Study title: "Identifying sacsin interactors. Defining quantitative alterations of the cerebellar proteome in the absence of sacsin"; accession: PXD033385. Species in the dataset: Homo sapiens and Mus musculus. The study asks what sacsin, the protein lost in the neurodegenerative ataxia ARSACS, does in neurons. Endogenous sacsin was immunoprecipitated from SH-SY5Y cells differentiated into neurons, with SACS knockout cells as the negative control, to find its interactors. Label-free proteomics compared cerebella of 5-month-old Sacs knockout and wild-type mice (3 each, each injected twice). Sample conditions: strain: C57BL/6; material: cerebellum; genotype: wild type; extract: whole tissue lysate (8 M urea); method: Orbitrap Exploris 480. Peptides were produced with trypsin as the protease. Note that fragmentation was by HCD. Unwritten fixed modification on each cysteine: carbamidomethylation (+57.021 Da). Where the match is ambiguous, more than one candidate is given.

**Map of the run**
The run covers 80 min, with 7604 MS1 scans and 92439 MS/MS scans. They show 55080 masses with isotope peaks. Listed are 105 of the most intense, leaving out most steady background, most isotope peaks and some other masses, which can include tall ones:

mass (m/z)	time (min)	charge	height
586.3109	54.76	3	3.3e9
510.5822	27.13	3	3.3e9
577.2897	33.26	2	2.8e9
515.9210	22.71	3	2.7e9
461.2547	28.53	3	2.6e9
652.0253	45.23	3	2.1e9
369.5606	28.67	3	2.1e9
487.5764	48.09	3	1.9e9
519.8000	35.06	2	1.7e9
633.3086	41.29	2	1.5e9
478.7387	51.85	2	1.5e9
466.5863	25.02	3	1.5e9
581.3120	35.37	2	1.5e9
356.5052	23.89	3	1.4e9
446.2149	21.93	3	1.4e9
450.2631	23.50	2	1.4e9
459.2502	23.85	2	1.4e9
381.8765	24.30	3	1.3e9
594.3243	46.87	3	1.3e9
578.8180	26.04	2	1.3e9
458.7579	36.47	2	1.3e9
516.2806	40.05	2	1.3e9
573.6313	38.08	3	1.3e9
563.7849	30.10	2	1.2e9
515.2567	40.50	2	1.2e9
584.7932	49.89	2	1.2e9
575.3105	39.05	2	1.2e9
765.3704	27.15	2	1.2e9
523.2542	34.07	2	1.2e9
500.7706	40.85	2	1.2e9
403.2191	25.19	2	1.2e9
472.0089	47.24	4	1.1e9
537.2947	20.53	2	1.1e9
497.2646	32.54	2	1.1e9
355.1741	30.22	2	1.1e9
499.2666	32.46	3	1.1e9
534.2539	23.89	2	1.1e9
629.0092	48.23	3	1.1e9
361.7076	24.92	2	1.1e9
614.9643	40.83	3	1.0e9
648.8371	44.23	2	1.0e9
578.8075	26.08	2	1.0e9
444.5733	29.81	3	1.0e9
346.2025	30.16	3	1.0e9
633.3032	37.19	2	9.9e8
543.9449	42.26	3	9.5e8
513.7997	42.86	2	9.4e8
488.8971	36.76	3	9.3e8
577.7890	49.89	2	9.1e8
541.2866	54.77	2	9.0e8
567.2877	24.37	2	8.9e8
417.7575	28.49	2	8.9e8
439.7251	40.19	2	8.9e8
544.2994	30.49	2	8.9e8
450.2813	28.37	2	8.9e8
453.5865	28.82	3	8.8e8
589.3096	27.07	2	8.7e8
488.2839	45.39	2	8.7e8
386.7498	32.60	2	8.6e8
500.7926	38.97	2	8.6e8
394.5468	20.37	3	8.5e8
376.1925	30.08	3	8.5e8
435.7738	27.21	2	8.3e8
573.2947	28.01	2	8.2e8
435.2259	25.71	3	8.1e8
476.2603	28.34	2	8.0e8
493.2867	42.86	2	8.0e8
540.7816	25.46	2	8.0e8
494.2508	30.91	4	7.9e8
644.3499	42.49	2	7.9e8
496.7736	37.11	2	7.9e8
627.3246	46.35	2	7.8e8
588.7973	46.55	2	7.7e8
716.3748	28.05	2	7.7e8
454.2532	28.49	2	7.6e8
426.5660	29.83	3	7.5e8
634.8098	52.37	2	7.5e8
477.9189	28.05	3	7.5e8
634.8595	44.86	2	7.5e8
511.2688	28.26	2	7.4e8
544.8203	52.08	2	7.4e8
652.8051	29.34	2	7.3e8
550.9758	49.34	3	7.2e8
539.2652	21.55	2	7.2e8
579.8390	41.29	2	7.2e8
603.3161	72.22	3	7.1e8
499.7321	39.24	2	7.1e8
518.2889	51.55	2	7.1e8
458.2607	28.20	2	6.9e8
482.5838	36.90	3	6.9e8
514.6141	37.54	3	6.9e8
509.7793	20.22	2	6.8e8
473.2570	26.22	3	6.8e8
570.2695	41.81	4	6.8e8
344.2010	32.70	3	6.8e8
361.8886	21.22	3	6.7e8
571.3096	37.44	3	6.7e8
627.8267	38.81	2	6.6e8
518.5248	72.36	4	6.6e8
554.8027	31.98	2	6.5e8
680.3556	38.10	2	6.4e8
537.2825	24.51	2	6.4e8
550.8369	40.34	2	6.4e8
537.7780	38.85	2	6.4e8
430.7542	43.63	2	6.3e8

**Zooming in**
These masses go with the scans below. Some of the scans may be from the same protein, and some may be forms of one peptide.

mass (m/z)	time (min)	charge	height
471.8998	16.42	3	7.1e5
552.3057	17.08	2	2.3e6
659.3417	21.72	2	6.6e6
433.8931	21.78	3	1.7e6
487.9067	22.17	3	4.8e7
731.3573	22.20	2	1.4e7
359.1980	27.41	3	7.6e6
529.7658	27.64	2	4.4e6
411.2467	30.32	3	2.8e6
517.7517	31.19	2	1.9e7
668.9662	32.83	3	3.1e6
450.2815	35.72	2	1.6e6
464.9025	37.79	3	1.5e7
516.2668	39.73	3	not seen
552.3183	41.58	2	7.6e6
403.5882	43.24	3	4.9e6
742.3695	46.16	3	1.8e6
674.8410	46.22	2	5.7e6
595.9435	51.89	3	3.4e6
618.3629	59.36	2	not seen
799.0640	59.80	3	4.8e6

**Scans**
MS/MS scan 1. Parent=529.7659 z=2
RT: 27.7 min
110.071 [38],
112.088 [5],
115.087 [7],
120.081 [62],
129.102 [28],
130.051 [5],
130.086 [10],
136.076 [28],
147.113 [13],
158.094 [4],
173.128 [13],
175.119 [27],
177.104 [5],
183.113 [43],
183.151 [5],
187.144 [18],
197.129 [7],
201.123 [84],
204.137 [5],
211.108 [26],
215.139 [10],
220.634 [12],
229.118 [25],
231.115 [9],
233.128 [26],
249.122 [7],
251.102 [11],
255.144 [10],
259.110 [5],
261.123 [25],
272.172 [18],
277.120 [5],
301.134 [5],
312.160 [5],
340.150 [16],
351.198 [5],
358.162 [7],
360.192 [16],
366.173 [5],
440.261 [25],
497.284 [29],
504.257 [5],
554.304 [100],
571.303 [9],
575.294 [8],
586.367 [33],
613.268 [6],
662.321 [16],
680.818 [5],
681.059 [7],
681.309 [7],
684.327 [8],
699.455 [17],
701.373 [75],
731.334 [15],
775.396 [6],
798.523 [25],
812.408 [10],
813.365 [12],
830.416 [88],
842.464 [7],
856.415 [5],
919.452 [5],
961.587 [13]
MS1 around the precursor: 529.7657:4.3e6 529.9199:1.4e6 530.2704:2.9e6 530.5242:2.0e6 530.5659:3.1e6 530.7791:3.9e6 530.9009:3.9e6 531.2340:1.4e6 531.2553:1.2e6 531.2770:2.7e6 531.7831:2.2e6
Suggested sequence: EVEFGGPAPR
Estimated probability: 99%
Peak annotations: immonium R-NH3 (112.088) | immonium F (120.081) | y1-NH3 (158.094) | y1 (175.119) | a2 (201.123) | b2-H2O (211.108) | b2 (229.118) | internal EF-CO (249.122) | y2-NH3 (255.144) | internal EF-H2O (259.110) | y2 (272.172) | internal EF (277.120) | b3-H2O (340.150) | b3 (358.162) | y4 (440.261) | y5 (497.284) | y6 (554.304) | y7 (701.373) | y8-H2O (812.408) | y8 (830.416)

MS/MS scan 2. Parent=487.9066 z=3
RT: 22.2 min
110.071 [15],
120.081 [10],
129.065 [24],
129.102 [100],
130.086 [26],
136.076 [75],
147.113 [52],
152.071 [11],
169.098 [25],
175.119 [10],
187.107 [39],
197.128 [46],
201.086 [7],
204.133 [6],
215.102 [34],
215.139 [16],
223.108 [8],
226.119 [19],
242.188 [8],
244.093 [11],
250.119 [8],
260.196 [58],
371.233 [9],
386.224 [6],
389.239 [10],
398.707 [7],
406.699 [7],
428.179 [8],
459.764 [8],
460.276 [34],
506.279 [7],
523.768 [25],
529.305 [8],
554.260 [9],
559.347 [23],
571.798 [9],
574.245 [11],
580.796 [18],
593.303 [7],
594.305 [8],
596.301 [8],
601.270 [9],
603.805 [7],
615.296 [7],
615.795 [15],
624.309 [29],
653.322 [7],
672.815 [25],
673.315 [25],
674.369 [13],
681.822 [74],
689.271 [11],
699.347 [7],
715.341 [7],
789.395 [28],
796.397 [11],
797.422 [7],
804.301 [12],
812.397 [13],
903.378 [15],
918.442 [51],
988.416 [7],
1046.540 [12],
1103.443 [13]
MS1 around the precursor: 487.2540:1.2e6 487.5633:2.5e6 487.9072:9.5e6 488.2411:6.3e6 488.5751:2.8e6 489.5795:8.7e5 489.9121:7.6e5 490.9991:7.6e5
Suggested sequence: VDSNKEDDVAELK
Estimated probability: 99%
Peak annotations: y1-H2O (129.102) | y1-NH3 (130.086) | y1 (147.113) | a2 (187.107) | internal AE (201.086) | b2 (215.102) | y2-H2O (242.188) | y2 (260.196) | y3-H2O (371.233) | y3 (389.239) | y4 (460.276) | y9^2 (523.768) | y5 (559.347) | y10^2 (580.796) | y11-H2O^2 (615.296) | y11-NH3^2 (615.795) | y11^2 (624.309) | y12-H2O^2 (672.815) | b6 (673.315) | y6 (674.369) | y12^2 (681.822) | y7 (789.395) | b8 (903.378) | y8 (918.442) | y9 (1046.540)

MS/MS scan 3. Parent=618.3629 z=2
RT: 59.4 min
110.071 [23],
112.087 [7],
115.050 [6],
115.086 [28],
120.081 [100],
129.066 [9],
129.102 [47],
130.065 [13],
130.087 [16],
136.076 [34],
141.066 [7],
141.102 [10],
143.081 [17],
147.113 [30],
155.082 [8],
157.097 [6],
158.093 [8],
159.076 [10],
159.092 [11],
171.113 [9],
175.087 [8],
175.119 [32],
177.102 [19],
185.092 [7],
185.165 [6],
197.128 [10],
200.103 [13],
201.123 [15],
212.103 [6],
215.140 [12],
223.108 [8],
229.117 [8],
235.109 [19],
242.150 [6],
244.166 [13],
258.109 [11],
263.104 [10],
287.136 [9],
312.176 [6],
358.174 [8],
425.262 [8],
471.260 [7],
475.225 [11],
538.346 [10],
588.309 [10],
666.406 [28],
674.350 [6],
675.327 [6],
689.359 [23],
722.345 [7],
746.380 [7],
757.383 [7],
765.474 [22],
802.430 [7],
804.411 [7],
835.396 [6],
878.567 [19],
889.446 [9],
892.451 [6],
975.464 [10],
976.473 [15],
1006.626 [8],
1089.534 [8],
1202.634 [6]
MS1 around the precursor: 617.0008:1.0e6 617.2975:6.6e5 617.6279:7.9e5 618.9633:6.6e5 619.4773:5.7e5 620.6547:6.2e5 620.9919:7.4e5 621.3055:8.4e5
Suggested sequence: ASAQLVQILHR
Estimated probability: 99%
Peak annotations: immonium H (110.071) | immonium R-NH3 (112.087) | b2-H2O (141.066) | y1-NH3 (158.093) | b2 (159.076) | y1 (175.119) | b3-H2O (212.103) | internal SAQ (287.136) | y2 (312.176) | b4 (358.174) | y3 (425.262) | b5 (471.260) | y4 (538.346) | y5 (666.406) | y6 (765.474) | y7 (878.567) | y8 (1006.626)

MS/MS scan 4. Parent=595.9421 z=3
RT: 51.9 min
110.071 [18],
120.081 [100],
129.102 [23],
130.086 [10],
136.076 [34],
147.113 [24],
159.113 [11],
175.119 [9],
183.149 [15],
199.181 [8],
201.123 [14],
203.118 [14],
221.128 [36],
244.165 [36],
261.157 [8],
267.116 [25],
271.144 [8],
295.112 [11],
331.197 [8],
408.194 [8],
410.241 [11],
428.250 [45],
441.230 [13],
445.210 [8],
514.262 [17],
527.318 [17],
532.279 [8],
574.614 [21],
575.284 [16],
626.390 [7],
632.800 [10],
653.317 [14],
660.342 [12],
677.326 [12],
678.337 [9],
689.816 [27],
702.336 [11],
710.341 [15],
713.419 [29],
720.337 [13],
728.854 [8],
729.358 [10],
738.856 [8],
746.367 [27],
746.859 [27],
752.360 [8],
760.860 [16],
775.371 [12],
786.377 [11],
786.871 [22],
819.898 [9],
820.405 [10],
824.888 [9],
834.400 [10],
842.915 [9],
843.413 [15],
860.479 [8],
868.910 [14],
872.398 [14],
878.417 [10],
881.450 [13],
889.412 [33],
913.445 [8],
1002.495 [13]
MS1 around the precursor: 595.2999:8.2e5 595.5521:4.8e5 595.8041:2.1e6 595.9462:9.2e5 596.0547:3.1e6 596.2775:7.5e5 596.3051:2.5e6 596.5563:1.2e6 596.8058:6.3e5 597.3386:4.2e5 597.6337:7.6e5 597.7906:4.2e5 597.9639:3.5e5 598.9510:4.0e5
Suggested sequence: M[Oxidation]FLNDFLNDQNRDK
Estimated probability: 90%
Peak annotations: immonium F (120.081) | y1-H2O (129.102) | y1-NH3 (130.086) | y1 (147.113) | a2 (267.116) | b2 (295.112) | b3 (408.194) | y7^2 (445.210) | y4 (532.279) | parent-CH4SO^3 (574.614) | y9^2 (575.284) | y10^2 (632.800) | y5 (660.342) | y11^2 (689.816) | b6-CH4SO (720.337) | y12^2 (746.367) | y6 (775.371) | y13^2 (819.898) | y13^2+i (820.405) | y7-NH3 (872.398) | y7 (889.412) | y8 (1002.495)

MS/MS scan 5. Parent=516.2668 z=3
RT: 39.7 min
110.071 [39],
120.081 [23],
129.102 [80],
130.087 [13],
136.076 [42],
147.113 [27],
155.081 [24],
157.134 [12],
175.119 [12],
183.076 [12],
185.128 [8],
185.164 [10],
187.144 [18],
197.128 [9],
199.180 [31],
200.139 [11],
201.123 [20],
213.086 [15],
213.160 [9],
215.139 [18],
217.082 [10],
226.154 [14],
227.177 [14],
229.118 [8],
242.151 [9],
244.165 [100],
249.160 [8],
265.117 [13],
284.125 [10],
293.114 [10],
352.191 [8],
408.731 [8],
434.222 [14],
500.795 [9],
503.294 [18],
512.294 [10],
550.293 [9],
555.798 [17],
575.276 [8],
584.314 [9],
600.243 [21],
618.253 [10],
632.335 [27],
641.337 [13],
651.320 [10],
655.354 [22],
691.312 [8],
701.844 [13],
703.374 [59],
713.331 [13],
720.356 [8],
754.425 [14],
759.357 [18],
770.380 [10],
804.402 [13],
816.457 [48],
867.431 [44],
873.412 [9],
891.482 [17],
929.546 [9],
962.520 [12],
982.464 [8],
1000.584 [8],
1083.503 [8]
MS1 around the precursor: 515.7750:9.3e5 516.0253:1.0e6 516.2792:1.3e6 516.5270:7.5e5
Suggested sequence: QAEAM[Oxidation]ALLAEAERK
Estimated probability: 99%
Peak annotations: y1-H2O (129.102) | y1-NH3 (130.087) | y1 (147.113) | b2-NH3 (183.076) | y6^2 (352.191) | y7^2 (408.731) | y9^2 (500.795) | y4 (503.294) | b6-H2O (600.243) | b6 (618.253) | y5 (632.335) | y6 (703.374) | b7-H2O (713.331) | y7 (816.457) | y8 (929.546) | y9 (1000.584)

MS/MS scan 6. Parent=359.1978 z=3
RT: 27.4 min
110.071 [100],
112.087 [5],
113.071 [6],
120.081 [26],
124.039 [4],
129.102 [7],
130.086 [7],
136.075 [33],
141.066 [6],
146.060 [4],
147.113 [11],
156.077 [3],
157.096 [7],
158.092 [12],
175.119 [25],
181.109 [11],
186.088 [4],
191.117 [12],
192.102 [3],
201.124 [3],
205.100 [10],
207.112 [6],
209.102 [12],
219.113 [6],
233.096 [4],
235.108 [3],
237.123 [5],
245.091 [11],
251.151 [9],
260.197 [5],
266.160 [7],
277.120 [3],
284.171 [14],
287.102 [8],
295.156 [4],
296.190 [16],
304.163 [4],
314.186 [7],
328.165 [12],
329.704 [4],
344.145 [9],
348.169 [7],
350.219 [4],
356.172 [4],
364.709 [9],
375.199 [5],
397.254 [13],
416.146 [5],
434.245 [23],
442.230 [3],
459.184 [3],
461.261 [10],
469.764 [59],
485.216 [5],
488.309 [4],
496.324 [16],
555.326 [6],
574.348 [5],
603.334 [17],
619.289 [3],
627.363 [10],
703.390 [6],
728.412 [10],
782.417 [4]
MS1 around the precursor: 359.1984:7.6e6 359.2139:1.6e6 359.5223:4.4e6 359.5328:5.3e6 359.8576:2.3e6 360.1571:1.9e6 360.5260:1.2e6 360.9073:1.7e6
Suggested sequence: HAFEIFRR
Estimated probability: 99%
Peak annotations: immonium H (110.071) | immonium R-NH3 (112.087) | immonium F (120.081) | y1-NH3 (158.092) | y1 (175.119) | a2 (181.109) | internal AF-CO (191.117) | b2 (209.102) | internal AF (219.113) | internal FE (277.120) | y4^2 (296.190) | b3 (356.172) | y6^2 (434.245) | b7-H2O^2 (442.230) | y3-NH3 (461.261) | y7^2 (469.764) | b4 (485.216) | y4-NH3 (574.348) | y5-NH3 (703.390)

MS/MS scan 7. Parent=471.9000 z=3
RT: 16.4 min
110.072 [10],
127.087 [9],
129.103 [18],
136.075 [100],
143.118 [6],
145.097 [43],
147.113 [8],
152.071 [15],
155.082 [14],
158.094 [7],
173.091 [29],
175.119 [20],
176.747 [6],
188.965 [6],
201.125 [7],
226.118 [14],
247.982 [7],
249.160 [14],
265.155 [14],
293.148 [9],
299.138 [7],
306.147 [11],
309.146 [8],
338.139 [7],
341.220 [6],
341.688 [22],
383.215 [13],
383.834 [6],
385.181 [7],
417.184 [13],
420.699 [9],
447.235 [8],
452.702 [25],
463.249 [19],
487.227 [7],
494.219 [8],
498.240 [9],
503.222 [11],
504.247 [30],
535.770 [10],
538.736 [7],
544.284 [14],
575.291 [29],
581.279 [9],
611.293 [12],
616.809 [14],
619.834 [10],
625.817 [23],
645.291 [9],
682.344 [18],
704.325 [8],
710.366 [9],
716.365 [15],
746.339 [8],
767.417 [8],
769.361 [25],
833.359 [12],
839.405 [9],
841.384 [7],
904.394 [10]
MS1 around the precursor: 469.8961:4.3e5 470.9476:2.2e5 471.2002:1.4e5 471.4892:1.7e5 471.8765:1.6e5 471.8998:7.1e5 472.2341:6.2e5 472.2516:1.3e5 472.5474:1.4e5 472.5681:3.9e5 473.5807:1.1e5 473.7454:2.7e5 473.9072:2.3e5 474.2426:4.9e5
Suggested sequence: YYRQVEAGNTGR
Estimated probability: 99%
Peak annotations: immonium Y (136.075) | y1-NH3 (158.094) | y1 (175.119) | a2 (299.138) | b4^2 (306.147) | y4 (447.235) | y5-NH3 (487.227) | y5 (504.247) | y10-NH3^2 (535.770) | y10^2 (544.284) | y6 (575.291) | b4 (611.293) | y11-H2O^2 (616.809) | y11^2 (625.817) | y7 (704.325) | b5 (710.366) | b6 (839.405)

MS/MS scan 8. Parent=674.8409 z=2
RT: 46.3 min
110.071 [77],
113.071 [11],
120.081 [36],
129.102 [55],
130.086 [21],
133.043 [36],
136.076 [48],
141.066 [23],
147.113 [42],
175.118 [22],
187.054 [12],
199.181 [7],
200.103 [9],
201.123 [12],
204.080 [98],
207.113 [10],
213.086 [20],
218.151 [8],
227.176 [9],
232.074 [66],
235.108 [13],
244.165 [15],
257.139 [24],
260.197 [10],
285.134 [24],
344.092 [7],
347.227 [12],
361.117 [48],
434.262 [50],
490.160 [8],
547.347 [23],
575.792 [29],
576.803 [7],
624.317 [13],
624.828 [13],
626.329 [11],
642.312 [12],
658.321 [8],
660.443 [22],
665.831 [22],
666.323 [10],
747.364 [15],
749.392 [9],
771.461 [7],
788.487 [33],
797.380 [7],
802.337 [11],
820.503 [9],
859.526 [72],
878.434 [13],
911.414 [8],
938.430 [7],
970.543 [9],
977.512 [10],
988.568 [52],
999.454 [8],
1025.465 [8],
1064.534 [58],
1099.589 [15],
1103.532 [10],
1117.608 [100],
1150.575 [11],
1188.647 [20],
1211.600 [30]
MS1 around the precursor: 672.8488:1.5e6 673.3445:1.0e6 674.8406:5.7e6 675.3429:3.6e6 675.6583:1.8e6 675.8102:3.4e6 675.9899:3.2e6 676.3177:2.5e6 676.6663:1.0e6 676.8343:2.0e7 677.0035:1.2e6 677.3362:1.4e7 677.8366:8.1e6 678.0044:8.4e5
Suggested sequence: CAEEAQLISSLK
Estimated probability: 99%
Peak annotations: y1-H2O (129.102) | y1-NH3 (130.086) | a1 (133.043) | y1 (147.113) | internal LI-CO (199.181) | internal AQ (200.103) | internal IS (201.123) | a2 (204.080) | internal LI (227.176) | b2 (232.074) | y2 (260.197) | y3 (347.227) | b3 (361.117) | y4 (434.262) | b4 (490.160) | y5 (547.347) | parent-H2O^2 (665.831) | parent-NH3^2 (666.323) | y7-NH3 (771.461) | y7 (788.487) | b7 (802.337) | y8 (859.526) | y9 (988.568) | y10-H2O (1099.589) | y10 (1117.608) | y11 (1188.647)

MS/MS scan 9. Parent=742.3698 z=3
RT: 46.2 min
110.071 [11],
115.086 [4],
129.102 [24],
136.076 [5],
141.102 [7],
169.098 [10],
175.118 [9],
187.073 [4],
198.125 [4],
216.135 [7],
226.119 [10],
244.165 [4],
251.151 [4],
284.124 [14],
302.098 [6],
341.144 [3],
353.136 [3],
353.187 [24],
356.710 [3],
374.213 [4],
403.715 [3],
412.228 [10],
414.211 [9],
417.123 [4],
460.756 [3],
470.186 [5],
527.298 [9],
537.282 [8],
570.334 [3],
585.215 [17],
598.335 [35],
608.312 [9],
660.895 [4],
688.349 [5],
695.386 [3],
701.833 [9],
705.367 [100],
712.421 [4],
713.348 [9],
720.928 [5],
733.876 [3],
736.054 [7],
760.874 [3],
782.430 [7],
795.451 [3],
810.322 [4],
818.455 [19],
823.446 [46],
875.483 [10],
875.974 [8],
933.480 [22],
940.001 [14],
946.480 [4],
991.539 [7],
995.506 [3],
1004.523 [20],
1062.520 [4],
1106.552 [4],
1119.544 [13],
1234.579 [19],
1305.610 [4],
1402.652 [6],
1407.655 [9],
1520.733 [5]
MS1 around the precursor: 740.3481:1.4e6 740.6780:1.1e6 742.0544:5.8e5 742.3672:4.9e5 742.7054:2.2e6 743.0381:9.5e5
Suggested sequence: YLHLAPQPADGEDLPAYQAR
Estimated probability: 99%
Peak annotations: immonium H (110.071) | immonium Y (136.076) | internal AP-CO (141.102) | internal AP (169.098) | y1 (175.118) | internal AD (187.073) | internal PQ-CO (198.125) | internal PQ (226.119) | internal LH (251.151) | internal PAD (284.124) | internal DGE (302.098) | internal PADG (341.144) | y6^2 (353.187) | y3 (374.213) | b7-NH3^2 (403.715) | b7^2 (412.228) | b3 (414.211) | internal DGED (417.123) | b8^2 (460.756) | internal PADGE (470.186) | b4 (527.298) | y4 (537.282) | internal PADGED (585.215) | b5 (598.335) | y5 (608.312) | y6-NH3 (688.349) | b6 (695.386) | y13^2 (701.833) | y6 (705.367) | b14^2 (760.874) | a7 (795.451) | y7 (818.455) | b7 (823.446) | y8 (933.480) | b9 (991.539) | y9 (1062.520) | b10 (1106.552) | y10 (1119.544) | y11 (1234.579) | y12 (1305.610) | y13 (1402.652) | b13 (1407.655) | b14 (1520.733)

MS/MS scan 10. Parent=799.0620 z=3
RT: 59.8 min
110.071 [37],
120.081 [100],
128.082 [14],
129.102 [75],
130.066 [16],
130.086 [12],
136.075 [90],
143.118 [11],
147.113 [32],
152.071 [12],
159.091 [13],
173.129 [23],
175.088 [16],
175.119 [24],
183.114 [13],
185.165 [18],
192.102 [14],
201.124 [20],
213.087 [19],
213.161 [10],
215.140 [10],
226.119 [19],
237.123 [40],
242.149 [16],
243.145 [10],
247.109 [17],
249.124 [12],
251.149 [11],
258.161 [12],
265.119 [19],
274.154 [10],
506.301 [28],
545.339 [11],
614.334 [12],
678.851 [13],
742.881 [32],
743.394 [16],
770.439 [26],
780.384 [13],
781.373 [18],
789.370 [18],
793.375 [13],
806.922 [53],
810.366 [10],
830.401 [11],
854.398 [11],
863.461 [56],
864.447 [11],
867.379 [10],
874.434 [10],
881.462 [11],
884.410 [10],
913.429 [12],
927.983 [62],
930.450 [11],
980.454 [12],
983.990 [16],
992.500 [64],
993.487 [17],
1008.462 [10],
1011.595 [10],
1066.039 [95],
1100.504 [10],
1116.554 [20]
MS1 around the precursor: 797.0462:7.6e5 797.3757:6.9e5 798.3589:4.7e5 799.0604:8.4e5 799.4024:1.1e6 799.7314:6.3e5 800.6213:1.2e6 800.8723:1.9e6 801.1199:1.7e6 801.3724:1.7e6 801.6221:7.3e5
Suggested sequence: YTFEEIQQETDIPERELVR
Estimated probability: 99%
Peak annotations: immonium F (120.081) | immonium Y (136.075) | y1 (175.119) | internal LV-CO (185.165) | internal LV (213.161) | a2 (237.123) | internal IQ (242.149) | b2-H2O (247.109) | internal TF (249.124) | b2 (265.119) | y8^2 (506.301) | y10^2 (614.334) | y11^2 (678.851) | y12^2 (742.881) | y13^2 (806.922) | y14^2 (863.461) | y15^2 (927.983) | y16-NH3^2 (983.990) | y16^2 (992.500) | y8 (1011.595) | y17^2 (1066.039) | y18^2 (1116.554)

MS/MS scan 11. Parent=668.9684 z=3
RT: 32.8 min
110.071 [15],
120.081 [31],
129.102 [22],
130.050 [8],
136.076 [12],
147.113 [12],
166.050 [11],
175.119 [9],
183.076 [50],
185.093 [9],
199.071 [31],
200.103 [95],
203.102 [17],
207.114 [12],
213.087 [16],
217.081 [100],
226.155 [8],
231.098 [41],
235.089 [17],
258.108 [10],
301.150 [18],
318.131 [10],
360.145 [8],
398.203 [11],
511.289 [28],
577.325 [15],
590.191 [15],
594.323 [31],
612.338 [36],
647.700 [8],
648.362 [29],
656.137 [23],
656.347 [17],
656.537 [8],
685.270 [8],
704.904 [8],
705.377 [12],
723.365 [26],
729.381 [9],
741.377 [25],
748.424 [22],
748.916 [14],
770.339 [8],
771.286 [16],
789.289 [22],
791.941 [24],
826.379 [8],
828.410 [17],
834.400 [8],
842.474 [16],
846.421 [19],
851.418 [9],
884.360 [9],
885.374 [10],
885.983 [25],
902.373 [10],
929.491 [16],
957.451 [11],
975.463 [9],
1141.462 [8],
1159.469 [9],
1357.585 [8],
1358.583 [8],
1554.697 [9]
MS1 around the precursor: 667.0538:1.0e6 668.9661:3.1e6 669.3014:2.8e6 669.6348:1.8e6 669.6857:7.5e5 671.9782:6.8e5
Suggested sequence: AQTEEDDLQEPKGDLTES
Estimated probability: 90%
Peak annotations: b2-NH3 (183.076) | b2 (200.103) | y2-H2O (217.081) | y2 (235.089) | b3 (301.150) | y3-H2O (318.131) | internal PKGD (398.203) | internal PKGDL (511.289) | internal PKGDLT (612.338) | b7 (789.289) | b15-H2O^2 (826.379) | y8-H2O (828.410) | y8 (846.421) | b8-H2O (884.360) | b8 (902.373) | y9-H2O (957.451) | y9 (975.463) | b10-H2O (1141.462) | b10 (1159.469)

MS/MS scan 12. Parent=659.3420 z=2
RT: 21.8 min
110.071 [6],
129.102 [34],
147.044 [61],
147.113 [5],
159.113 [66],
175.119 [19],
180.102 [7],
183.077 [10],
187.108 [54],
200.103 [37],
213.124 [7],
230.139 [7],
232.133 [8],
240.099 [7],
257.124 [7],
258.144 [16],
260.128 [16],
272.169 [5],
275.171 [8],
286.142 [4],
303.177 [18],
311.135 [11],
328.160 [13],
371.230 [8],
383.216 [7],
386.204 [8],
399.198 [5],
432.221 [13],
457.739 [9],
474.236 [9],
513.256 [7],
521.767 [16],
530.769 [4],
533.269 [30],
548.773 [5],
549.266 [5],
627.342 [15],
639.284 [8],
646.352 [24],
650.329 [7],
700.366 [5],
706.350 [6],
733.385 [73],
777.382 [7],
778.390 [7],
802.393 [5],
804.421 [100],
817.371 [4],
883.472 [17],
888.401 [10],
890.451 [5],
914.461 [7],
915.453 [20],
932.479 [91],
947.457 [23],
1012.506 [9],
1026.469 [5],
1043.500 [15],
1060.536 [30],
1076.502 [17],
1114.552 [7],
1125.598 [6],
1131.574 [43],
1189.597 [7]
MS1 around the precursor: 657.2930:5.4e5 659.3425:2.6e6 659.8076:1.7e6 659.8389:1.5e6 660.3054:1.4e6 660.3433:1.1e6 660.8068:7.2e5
Suggested sequence: SVAQQASLTEQR
Estimated probability: 99%
Peak annotations: a2 (159.113) | y1 (175.119) | b2 (187.108) | internal AQ (200.103) | internal QQ (257.124) | b3 (258.144) | y2 (303.177) | internal AQQ (328.160) | b4 (386.204) | internal AQQA (399.198) | y3 (432.221) | y8-H2O^2 (457.739) | y9-H2O^2 (521.767) | y9^2 (530.769) | y4 (533.269) | y5 (646.352) | y6 (733.385) | y7 (804.421) | y8-H2O (914.461) | y8-NH3 (915.453) | y8 (932.479) | y9 (1060.536) | y10-NH3 (1114.552) | y10 (1131.574)

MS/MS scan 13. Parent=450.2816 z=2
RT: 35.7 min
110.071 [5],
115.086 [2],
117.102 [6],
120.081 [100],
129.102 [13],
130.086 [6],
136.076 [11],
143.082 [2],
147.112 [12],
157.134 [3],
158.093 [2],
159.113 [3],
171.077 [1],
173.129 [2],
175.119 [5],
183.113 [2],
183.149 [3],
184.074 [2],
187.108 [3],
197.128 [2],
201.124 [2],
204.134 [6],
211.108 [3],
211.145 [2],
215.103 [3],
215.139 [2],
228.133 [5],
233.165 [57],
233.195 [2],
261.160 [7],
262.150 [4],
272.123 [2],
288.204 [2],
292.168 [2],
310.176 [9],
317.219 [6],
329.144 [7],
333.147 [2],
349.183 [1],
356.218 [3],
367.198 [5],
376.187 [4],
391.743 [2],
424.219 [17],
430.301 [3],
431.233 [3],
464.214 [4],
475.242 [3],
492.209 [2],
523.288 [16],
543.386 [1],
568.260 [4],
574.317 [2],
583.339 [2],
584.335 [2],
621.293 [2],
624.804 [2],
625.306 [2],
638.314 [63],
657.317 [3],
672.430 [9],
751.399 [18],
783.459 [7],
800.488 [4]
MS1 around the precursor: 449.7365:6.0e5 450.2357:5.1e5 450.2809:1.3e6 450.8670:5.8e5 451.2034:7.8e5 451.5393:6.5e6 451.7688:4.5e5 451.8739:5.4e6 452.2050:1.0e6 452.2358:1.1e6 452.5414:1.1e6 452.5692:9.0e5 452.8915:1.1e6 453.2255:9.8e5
Suggested sequence: VQELLLGK
Estimated probability: 90%
Peak annotations: y1-H2O (129.102) | y1-NH3 (130.086) | y1 (147.112) | y2-NH3 (187.108) | y2 (204.134) | b2-NH3 (211.108) | b2 (228.133) | y3 (317.219) | y7-H2O^2 (391.743) | y4 (430.301) | y5 (543.386) | b5 (583.339) | y6 (672.430) | y7-NH3 (783.459) | y7 (800.488)

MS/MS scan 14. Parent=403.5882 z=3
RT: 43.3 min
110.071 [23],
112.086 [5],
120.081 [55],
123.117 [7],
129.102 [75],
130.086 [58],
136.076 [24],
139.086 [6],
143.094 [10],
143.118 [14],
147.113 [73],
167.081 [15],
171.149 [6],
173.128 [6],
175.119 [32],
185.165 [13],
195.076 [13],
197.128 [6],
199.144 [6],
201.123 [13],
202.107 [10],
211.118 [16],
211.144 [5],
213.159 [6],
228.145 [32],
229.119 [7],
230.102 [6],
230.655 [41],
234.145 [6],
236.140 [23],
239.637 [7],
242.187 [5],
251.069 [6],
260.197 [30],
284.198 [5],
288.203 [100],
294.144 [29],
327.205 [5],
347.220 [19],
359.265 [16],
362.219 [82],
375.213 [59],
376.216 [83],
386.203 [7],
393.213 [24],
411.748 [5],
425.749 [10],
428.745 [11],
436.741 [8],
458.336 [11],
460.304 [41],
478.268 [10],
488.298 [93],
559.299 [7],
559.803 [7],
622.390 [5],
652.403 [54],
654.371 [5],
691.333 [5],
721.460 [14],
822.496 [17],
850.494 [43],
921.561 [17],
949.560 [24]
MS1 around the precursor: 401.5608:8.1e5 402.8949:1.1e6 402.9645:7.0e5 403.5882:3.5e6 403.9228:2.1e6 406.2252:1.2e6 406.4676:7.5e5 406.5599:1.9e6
Suggested sequence: ARFLPS[Dehydrated]PVVIK
Estimated probability: 85%
Peak annotations: immonium R-NH3 (112.086) | immonium F (120.081) | y1-H2O (129.102) | y1-NH3 (130.086) | internal PS[Dehydrated]-CO (139.086) | y1 (147.113) | internal PS[Dehydrated] (167.081) | internal VV-CO (171.149) | internal VI-CO (185.165) | internal PV (197.128) | internal VV (199.144) | b2-NH3 (211.118) | internal LP (211.144) | internal VI (213.159) | b2 (228.145) | b4-NH3^2 (236.140) | y2-H2O (242.187) | y2 (260.197) | a3 (347.220) | y3 (359.265) | b3 (375.213) | b7^2 (376.216) | b8^2 (425.749) | y4 (458.336) | a4 (460.304) | b4 (488.298) | b6 (654.371) | y7 (721.460) | a8 (822.496) | b8 (850.494) | a9 (921.561) | b9 (949.560)

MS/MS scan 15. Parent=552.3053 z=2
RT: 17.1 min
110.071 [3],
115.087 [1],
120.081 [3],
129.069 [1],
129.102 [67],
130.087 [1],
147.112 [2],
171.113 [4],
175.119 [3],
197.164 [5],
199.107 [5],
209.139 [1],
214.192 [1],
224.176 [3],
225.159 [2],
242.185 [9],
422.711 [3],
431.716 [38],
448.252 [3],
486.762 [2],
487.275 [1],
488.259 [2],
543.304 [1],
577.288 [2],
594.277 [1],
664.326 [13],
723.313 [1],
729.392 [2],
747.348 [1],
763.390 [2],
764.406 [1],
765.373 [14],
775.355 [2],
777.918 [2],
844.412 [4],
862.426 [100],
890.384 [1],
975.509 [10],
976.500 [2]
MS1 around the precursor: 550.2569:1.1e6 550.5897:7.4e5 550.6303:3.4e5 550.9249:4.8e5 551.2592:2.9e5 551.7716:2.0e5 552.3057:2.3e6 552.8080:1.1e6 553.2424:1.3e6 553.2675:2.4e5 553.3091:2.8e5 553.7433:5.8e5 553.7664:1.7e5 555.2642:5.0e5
Suggested sequence: KLPTSESSVR
Estimated probability: 99%
Peak annotations: internal PT-CO (171.113) | y1 (175.119) | internal PT (199.107) | a2 (214.192) | b2-H2O (224.176) | b2-NH3 (225.159) | b2 (242.185) | y8-H2O^2 (422.711) | y8^2 (431.716) | y4 (448.252) | y9^2 (488.259) | parent-H2O^2 (543.304) | y5 (577.288) | y6 (664.326) | y7 (765.373) | y8-H2O (844.412) | y8 (862.426) | y9 (975.509)

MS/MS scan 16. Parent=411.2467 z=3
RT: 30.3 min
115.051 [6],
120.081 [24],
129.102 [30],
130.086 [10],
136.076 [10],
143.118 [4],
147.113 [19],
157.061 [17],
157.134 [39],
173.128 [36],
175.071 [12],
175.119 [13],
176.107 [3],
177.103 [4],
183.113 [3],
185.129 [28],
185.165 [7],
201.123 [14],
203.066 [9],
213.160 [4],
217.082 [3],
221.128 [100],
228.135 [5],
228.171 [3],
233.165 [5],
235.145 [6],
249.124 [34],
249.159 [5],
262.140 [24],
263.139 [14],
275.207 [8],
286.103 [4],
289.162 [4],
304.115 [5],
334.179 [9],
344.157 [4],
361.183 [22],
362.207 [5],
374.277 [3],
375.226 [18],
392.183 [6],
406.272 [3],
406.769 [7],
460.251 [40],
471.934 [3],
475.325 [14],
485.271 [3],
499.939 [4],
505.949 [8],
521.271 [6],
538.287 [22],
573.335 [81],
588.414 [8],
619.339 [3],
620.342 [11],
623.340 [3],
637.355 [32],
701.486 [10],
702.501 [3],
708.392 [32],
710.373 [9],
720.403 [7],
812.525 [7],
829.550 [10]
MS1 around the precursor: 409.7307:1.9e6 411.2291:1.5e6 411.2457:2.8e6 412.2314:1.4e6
Suggested sequence: SDTVQLLTVKK
Estimated probability: 90%
Peak annotations: y1-H2O (129.102) | y1-NH3 (130.086) | y1 (147.113) | a2 (175.071) | b2 (203.066) | y2 (275.207) | b3-H2O (286.103) | b3 (304.115) | y3 (374.277) | y7-H2O^2 (406.272) | y7-NH3^2 (406.769) | y4 (475.325) | y5 (588.414) | y6 (701.486) | y7-NH3 (812.525) | y7 (829.550)
Likely co-fragmented peptide: LAVYIDK, charge 2, m/z 411.24; its peaks: b2 (185.129) | y2 (262.140) | y3 (375.226) | y4 (538.287) | y5 (637.355) | y6 (708.392)

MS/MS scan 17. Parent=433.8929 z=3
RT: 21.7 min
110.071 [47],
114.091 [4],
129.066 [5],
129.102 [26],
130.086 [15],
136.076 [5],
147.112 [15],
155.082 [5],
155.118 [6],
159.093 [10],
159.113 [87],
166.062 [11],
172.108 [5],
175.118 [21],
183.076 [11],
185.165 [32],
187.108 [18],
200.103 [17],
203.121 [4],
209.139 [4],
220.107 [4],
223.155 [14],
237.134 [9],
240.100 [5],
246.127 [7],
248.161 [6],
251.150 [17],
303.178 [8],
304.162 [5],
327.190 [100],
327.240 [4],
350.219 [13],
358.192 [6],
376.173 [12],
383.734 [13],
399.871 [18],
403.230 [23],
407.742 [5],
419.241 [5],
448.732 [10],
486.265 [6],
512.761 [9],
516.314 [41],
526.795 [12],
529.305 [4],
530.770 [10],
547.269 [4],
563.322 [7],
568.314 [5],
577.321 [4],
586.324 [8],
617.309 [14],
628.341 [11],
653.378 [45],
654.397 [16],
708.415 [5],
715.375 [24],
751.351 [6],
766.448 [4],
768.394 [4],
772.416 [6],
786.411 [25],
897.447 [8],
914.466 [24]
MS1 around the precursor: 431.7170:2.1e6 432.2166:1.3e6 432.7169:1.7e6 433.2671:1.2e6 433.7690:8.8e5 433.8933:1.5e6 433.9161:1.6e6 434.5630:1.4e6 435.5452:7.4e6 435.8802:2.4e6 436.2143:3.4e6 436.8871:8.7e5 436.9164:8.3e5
Relative to scan 12, the neutral mass is about 18.01 Da lighter. The peaks in common include that scan's b2, y1 and y2. Shifted by that mass: that scan's y5 to 628.341, y6 to 715.375, y7 to 786.411, y8 to 914.466.
Suggested sequence: SVAQQASLT[Dehydrated]EQR
Estimated probability: 60%
Close rivals: SVAQQASLTE[Dehydrated]QR - 20%
Peak annotations for the first candidate: a2 (159.113) | y1 (175.118) | b2 (187.108) | y2 (303.178) | y6^2 (358.192) | y8-H2O^2 (448.732) | y9-H2O^2 (512.761) | y5 (628.341) | y6 (715.375) | b8-NH3 (768.394) | y7 (786.411) | y8-NH3 (897.447) | y8 (914.466)

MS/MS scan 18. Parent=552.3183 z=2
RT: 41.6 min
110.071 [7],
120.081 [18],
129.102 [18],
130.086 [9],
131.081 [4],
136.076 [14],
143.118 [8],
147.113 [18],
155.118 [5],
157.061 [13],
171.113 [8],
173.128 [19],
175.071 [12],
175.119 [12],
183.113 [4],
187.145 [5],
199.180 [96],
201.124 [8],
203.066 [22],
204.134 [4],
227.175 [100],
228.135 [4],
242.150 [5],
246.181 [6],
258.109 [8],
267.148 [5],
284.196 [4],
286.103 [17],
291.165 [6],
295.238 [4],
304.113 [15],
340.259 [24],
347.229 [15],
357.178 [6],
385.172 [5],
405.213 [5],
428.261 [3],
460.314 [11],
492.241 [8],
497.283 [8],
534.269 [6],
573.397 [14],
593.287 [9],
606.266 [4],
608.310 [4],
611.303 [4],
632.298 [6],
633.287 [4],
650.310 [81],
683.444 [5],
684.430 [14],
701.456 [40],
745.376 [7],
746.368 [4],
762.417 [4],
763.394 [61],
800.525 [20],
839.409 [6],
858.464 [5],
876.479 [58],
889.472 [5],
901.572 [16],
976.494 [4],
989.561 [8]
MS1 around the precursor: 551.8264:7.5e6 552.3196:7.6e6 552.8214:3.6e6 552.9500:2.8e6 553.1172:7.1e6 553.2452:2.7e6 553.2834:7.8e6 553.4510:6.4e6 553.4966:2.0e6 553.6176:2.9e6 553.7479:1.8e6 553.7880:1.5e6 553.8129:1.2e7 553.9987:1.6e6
Against scan 16, this peptide measures about 128.10 Da lighter. Shared peaks include that scan's b2, b3 and y1. Moved by the same mass: that scan's y3 to 246.181 (y2 here), y4 to 347.229 (y3 here), y5 to 460.314 (y4 here), y6 to 573.397 (y5 here), y7 to 701.456 (y6 here).
Suggested sequence: SDTVQLLTVK
Estimated probability: 99%
Peak annotations: y1-H2O (129.102) | y1-NH3 (130.086) | y1 (147.113) | a2 (175.071) | b2 (203.066) | y2 (246.181) | b3-H2O (286.103) | b3 (304.113) | y3 (347.229) | b4-H2O (385.172) | y4 (460.314) | y5 (573.397) | y6-H2O (683.444) | y6-NH3 (684.430) | y6 (701.456) | y7 (800.525) | b8 (858.464) | y8 (901.572)

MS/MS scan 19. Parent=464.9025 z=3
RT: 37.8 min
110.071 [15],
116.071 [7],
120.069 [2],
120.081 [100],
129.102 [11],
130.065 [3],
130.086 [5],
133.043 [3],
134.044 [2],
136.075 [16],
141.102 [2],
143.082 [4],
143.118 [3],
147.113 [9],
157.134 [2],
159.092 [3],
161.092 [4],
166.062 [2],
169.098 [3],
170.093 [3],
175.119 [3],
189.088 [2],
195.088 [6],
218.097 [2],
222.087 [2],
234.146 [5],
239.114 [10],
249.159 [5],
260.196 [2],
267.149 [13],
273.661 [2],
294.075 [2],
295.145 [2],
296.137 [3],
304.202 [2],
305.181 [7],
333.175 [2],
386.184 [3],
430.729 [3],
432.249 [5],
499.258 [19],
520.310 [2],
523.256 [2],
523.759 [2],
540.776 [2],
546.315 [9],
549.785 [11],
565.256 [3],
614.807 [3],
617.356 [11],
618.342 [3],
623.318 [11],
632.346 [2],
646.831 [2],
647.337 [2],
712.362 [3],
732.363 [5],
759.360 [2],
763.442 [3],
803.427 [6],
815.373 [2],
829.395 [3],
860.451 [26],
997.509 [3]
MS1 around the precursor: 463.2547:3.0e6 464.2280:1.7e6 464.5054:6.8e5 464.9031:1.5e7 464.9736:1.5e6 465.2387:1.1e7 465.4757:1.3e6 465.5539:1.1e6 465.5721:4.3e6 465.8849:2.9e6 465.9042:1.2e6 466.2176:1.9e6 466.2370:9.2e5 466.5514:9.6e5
Suggested sequence: FFTHGWAGWRK
Estimated probability: 99%
Peak annotations: immonium H (110.071) | immonium F (120.081) | y1-H2O (129.102) | y1-NH3 (130.086) | y1 (147.113) | immonium W (159.092) | internal HG (195.088) | internal TH (239.114) | a2 (267.149) | y4^2 (273.661) | b2 (295.145) | internal THG (296.137) | y8^3 (333.175) | internal FTH (386.184) | y7^2 (430.729) | y8^2 (499.258) | y9-H2O^2 (540.776) | y4 (546.315) | y9^2 (549.785) | y10-NH3^2 (614.807) | y5 (617.356) | y10^2 (623.318) | y6 (803.427) | y7 (860.451) | y8 (997.509)

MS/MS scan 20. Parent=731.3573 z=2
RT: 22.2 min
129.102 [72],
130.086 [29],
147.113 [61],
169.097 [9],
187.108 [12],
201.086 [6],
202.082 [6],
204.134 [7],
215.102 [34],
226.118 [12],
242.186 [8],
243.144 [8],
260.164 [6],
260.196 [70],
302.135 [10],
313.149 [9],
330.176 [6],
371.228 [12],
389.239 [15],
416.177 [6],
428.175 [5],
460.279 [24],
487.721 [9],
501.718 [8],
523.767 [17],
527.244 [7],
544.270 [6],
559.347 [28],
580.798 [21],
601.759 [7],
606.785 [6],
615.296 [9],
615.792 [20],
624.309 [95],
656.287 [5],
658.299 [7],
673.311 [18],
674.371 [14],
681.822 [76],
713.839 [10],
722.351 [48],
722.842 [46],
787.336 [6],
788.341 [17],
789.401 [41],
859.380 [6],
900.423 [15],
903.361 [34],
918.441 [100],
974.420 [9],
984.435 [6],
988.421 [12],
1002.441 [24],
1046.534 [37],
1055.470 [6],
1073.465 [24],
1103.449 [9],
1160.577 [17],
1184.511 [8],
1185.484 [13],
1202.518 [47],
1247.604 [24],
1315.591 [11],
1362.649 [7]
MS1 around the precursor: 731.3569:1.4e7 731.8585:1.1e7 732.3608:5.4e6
Same neutral mass as scan 2, in a different charge state and at about the same time. Recurring here: that scan's y6, y7, y8, y9, y9^2, y10^2, y11^2 and y12^2.
Suggested sequence: VDSNKEDDVAELK
Estimated probability: 99%
Peak annotations: y1-H2O (129.102) | y1-NH3 (130.086) | y1 (147.113) | a2 (187.108) | internal AE (201.086) | internal SN (202.082) | b2 (215.102) | y2-H2O (242.186) | internal NK (243.144) | y2 (260.196) | b3 (302.135) | internal SNK (330.176) | y3-H2O (371.228) | y3 (389.239) | b4 (416.177) | y4 (460.279) | b9^2 (501.718) | y9^2 (523.767) | b5-NH3 (527.244) | b5 (544.270) | y5 (559.347) | y10^2 (580.798) | b11^2 (601.759) | y11-H2O^2 (615.296) | y11-NH3^2 (615.792) | y11^2 (624.309) | b6-NH3 (656.287) | b12^2 (658.299) | b6 (673.311) | y6 (674.371) | y12^2 (681.822) | parent-H2O^2 (722.351) | parent-NH3^2 (722.842) | b7 (788.341) | y7 (789.401) | y8-H2O (900.423) | b8 (903.361) | y8 (918.441) | b9-H2O (984.435) | b9 (1002.441) | y9 (1046.534) | b10-H2O (1055.470) | b10 (1073.465) | y10 (1160.577) | b11-H2O (1184.511) | b11-NH3 (1185.484) | b11 (1202.518) | y11 (1247.604) | b12 (1315.591) | y12 (1362.649)

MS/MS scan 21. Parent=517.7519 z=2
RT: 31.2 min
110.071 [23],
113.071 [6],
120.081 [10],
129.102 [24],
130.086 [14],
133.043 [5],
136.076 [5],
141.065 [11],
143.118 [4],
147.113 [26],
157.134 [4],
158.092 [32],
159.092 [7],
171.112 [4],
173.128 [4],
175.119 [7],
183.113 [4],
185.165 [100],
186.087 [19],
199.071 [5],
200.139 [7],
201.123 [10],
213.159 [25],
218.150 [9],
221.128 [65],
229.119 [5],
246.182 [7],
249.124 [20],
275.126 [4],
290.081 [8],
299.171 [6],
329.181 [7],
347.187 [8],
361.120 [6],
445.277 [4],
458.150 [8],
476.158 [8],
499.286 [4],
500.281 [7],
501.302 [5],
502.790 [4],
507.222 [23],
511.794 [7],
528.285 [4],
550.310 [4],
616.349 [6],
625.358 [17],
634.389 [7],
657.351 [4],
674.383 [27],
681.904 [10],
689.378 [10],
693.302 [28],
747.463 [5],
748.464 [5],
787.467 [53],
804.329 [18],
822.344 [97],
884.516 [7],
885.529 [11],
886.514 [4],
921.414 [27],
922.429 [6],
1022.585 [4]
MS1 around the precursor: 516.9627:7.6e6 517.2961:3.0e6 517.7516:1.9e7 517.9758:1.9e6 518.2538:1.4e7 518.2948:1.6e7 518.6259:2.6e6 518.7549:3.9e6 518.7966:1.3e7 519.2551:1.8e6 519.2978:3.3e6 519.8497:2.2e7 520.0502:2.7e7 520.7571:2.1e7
Suggested sequence: LVEWCEAK
Estimated probability: 99%
Peak annotations: y1-H2O (129.102) | y1-NH3 (130.086) | immonium C(cam) (133.043) | y1 (147.113) | immonium W (159.092) | a2 (185.165) | y2-H2O (200.139) | y2-NH3 (201.123) | b2 (213.159) | y2 (218.150) | internal VE (229.119) | internal CE (290.081) | y3-H2O (329.181) | internal EWC-H2O (458.150) | internal EWC (476.158) | y4 (507.222) | b4 (528.285) | y5 (693.302) | y6-H2O (804.329) | y6 (822.344) | y7 (921.414)

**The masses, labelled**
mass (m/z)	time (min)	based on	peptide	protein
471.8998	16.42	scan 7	YYRQVEAGNTGR	Eps15
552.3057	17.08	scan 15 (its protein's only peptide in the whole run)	KLPTSESSVR	Gjc3 (rests on one peptide)
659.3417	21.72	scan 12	SVAQQASLTEQR	Rap1gds1
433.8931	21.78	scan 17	SVAQQASLT[Dehydrated]EQR (site uncertain)	Rap1gds1
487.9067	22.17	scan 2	VDSNKEDDVAELK	Rap1gds1
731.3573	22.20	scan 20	VDSNKEDDVAELK	Rap1gds1
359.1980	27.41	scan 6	HAFEIFRR	Cul3
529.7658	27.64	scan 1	EVEFGGPAPR	Ylpm1
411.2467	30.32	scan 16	SDTVQLLTVKK	Akap12
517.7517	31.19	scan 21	LVEWCEAK	Rap1gds1
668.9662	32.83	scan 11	AQTEEDDLQEPKGDLTES	Akap12
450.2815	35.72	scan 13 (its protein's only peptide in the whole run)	VQELLLGK	Rnf112 (rests on one peptide)
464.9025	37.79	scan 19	FFTHGWAGWRK	Akap12
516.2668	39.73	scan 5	QAEAM[Oxidation]ALLAEAERK	Napa
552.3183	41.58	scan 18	SDTVQLLTVK	Akap12
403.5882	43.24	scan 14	ARFLPS[Dehydrated]PVVIK	Cul3
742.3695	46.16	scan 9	YLHLAPQPADGEDLPAYQAR	Rnf31
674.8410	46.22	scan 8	CAEEAQLISSLK	Eps15
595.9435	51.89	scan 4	M[Oxidation]FLNDFLNDQNRDK	Hmgcs1
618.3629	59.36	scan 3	ASAQLVQILHR	Rap1gds1
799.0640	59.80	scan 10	YTFEEIQQETDIPERELVR	Cul3

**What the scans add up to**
- Scans 2, 3, 12, 17, 20 and 21: 4 peptides of Rap1 GTPase-GDP dissociation stimulator 1 (Rap1gds1, E9Q912). These scans cover residues 278-290, 450-457, 530-540 and 591-602 of its 607 residues.
- Scans 6, 10 and 14: 3 peptides of Cullin-3 (Cul3, Q9JLV5). These scans cover residues 530-537, 611-629 and 732-742 of its 768 residues.
- Scans 7 and 8: 2 peptides of Epidermal growth factor receptor substrate 15 (Eps15, P42567). These scans cover residues 22-33 and 419-430 of its 897 residues.
- Scans 11, 16, 18 and 19: 4 peptides of A-kinase anchor protein 12 (Akap12, Q9WTQ5). These scans cover residues 175-185, 286-296 and 1667-1684 of its 1684 residues.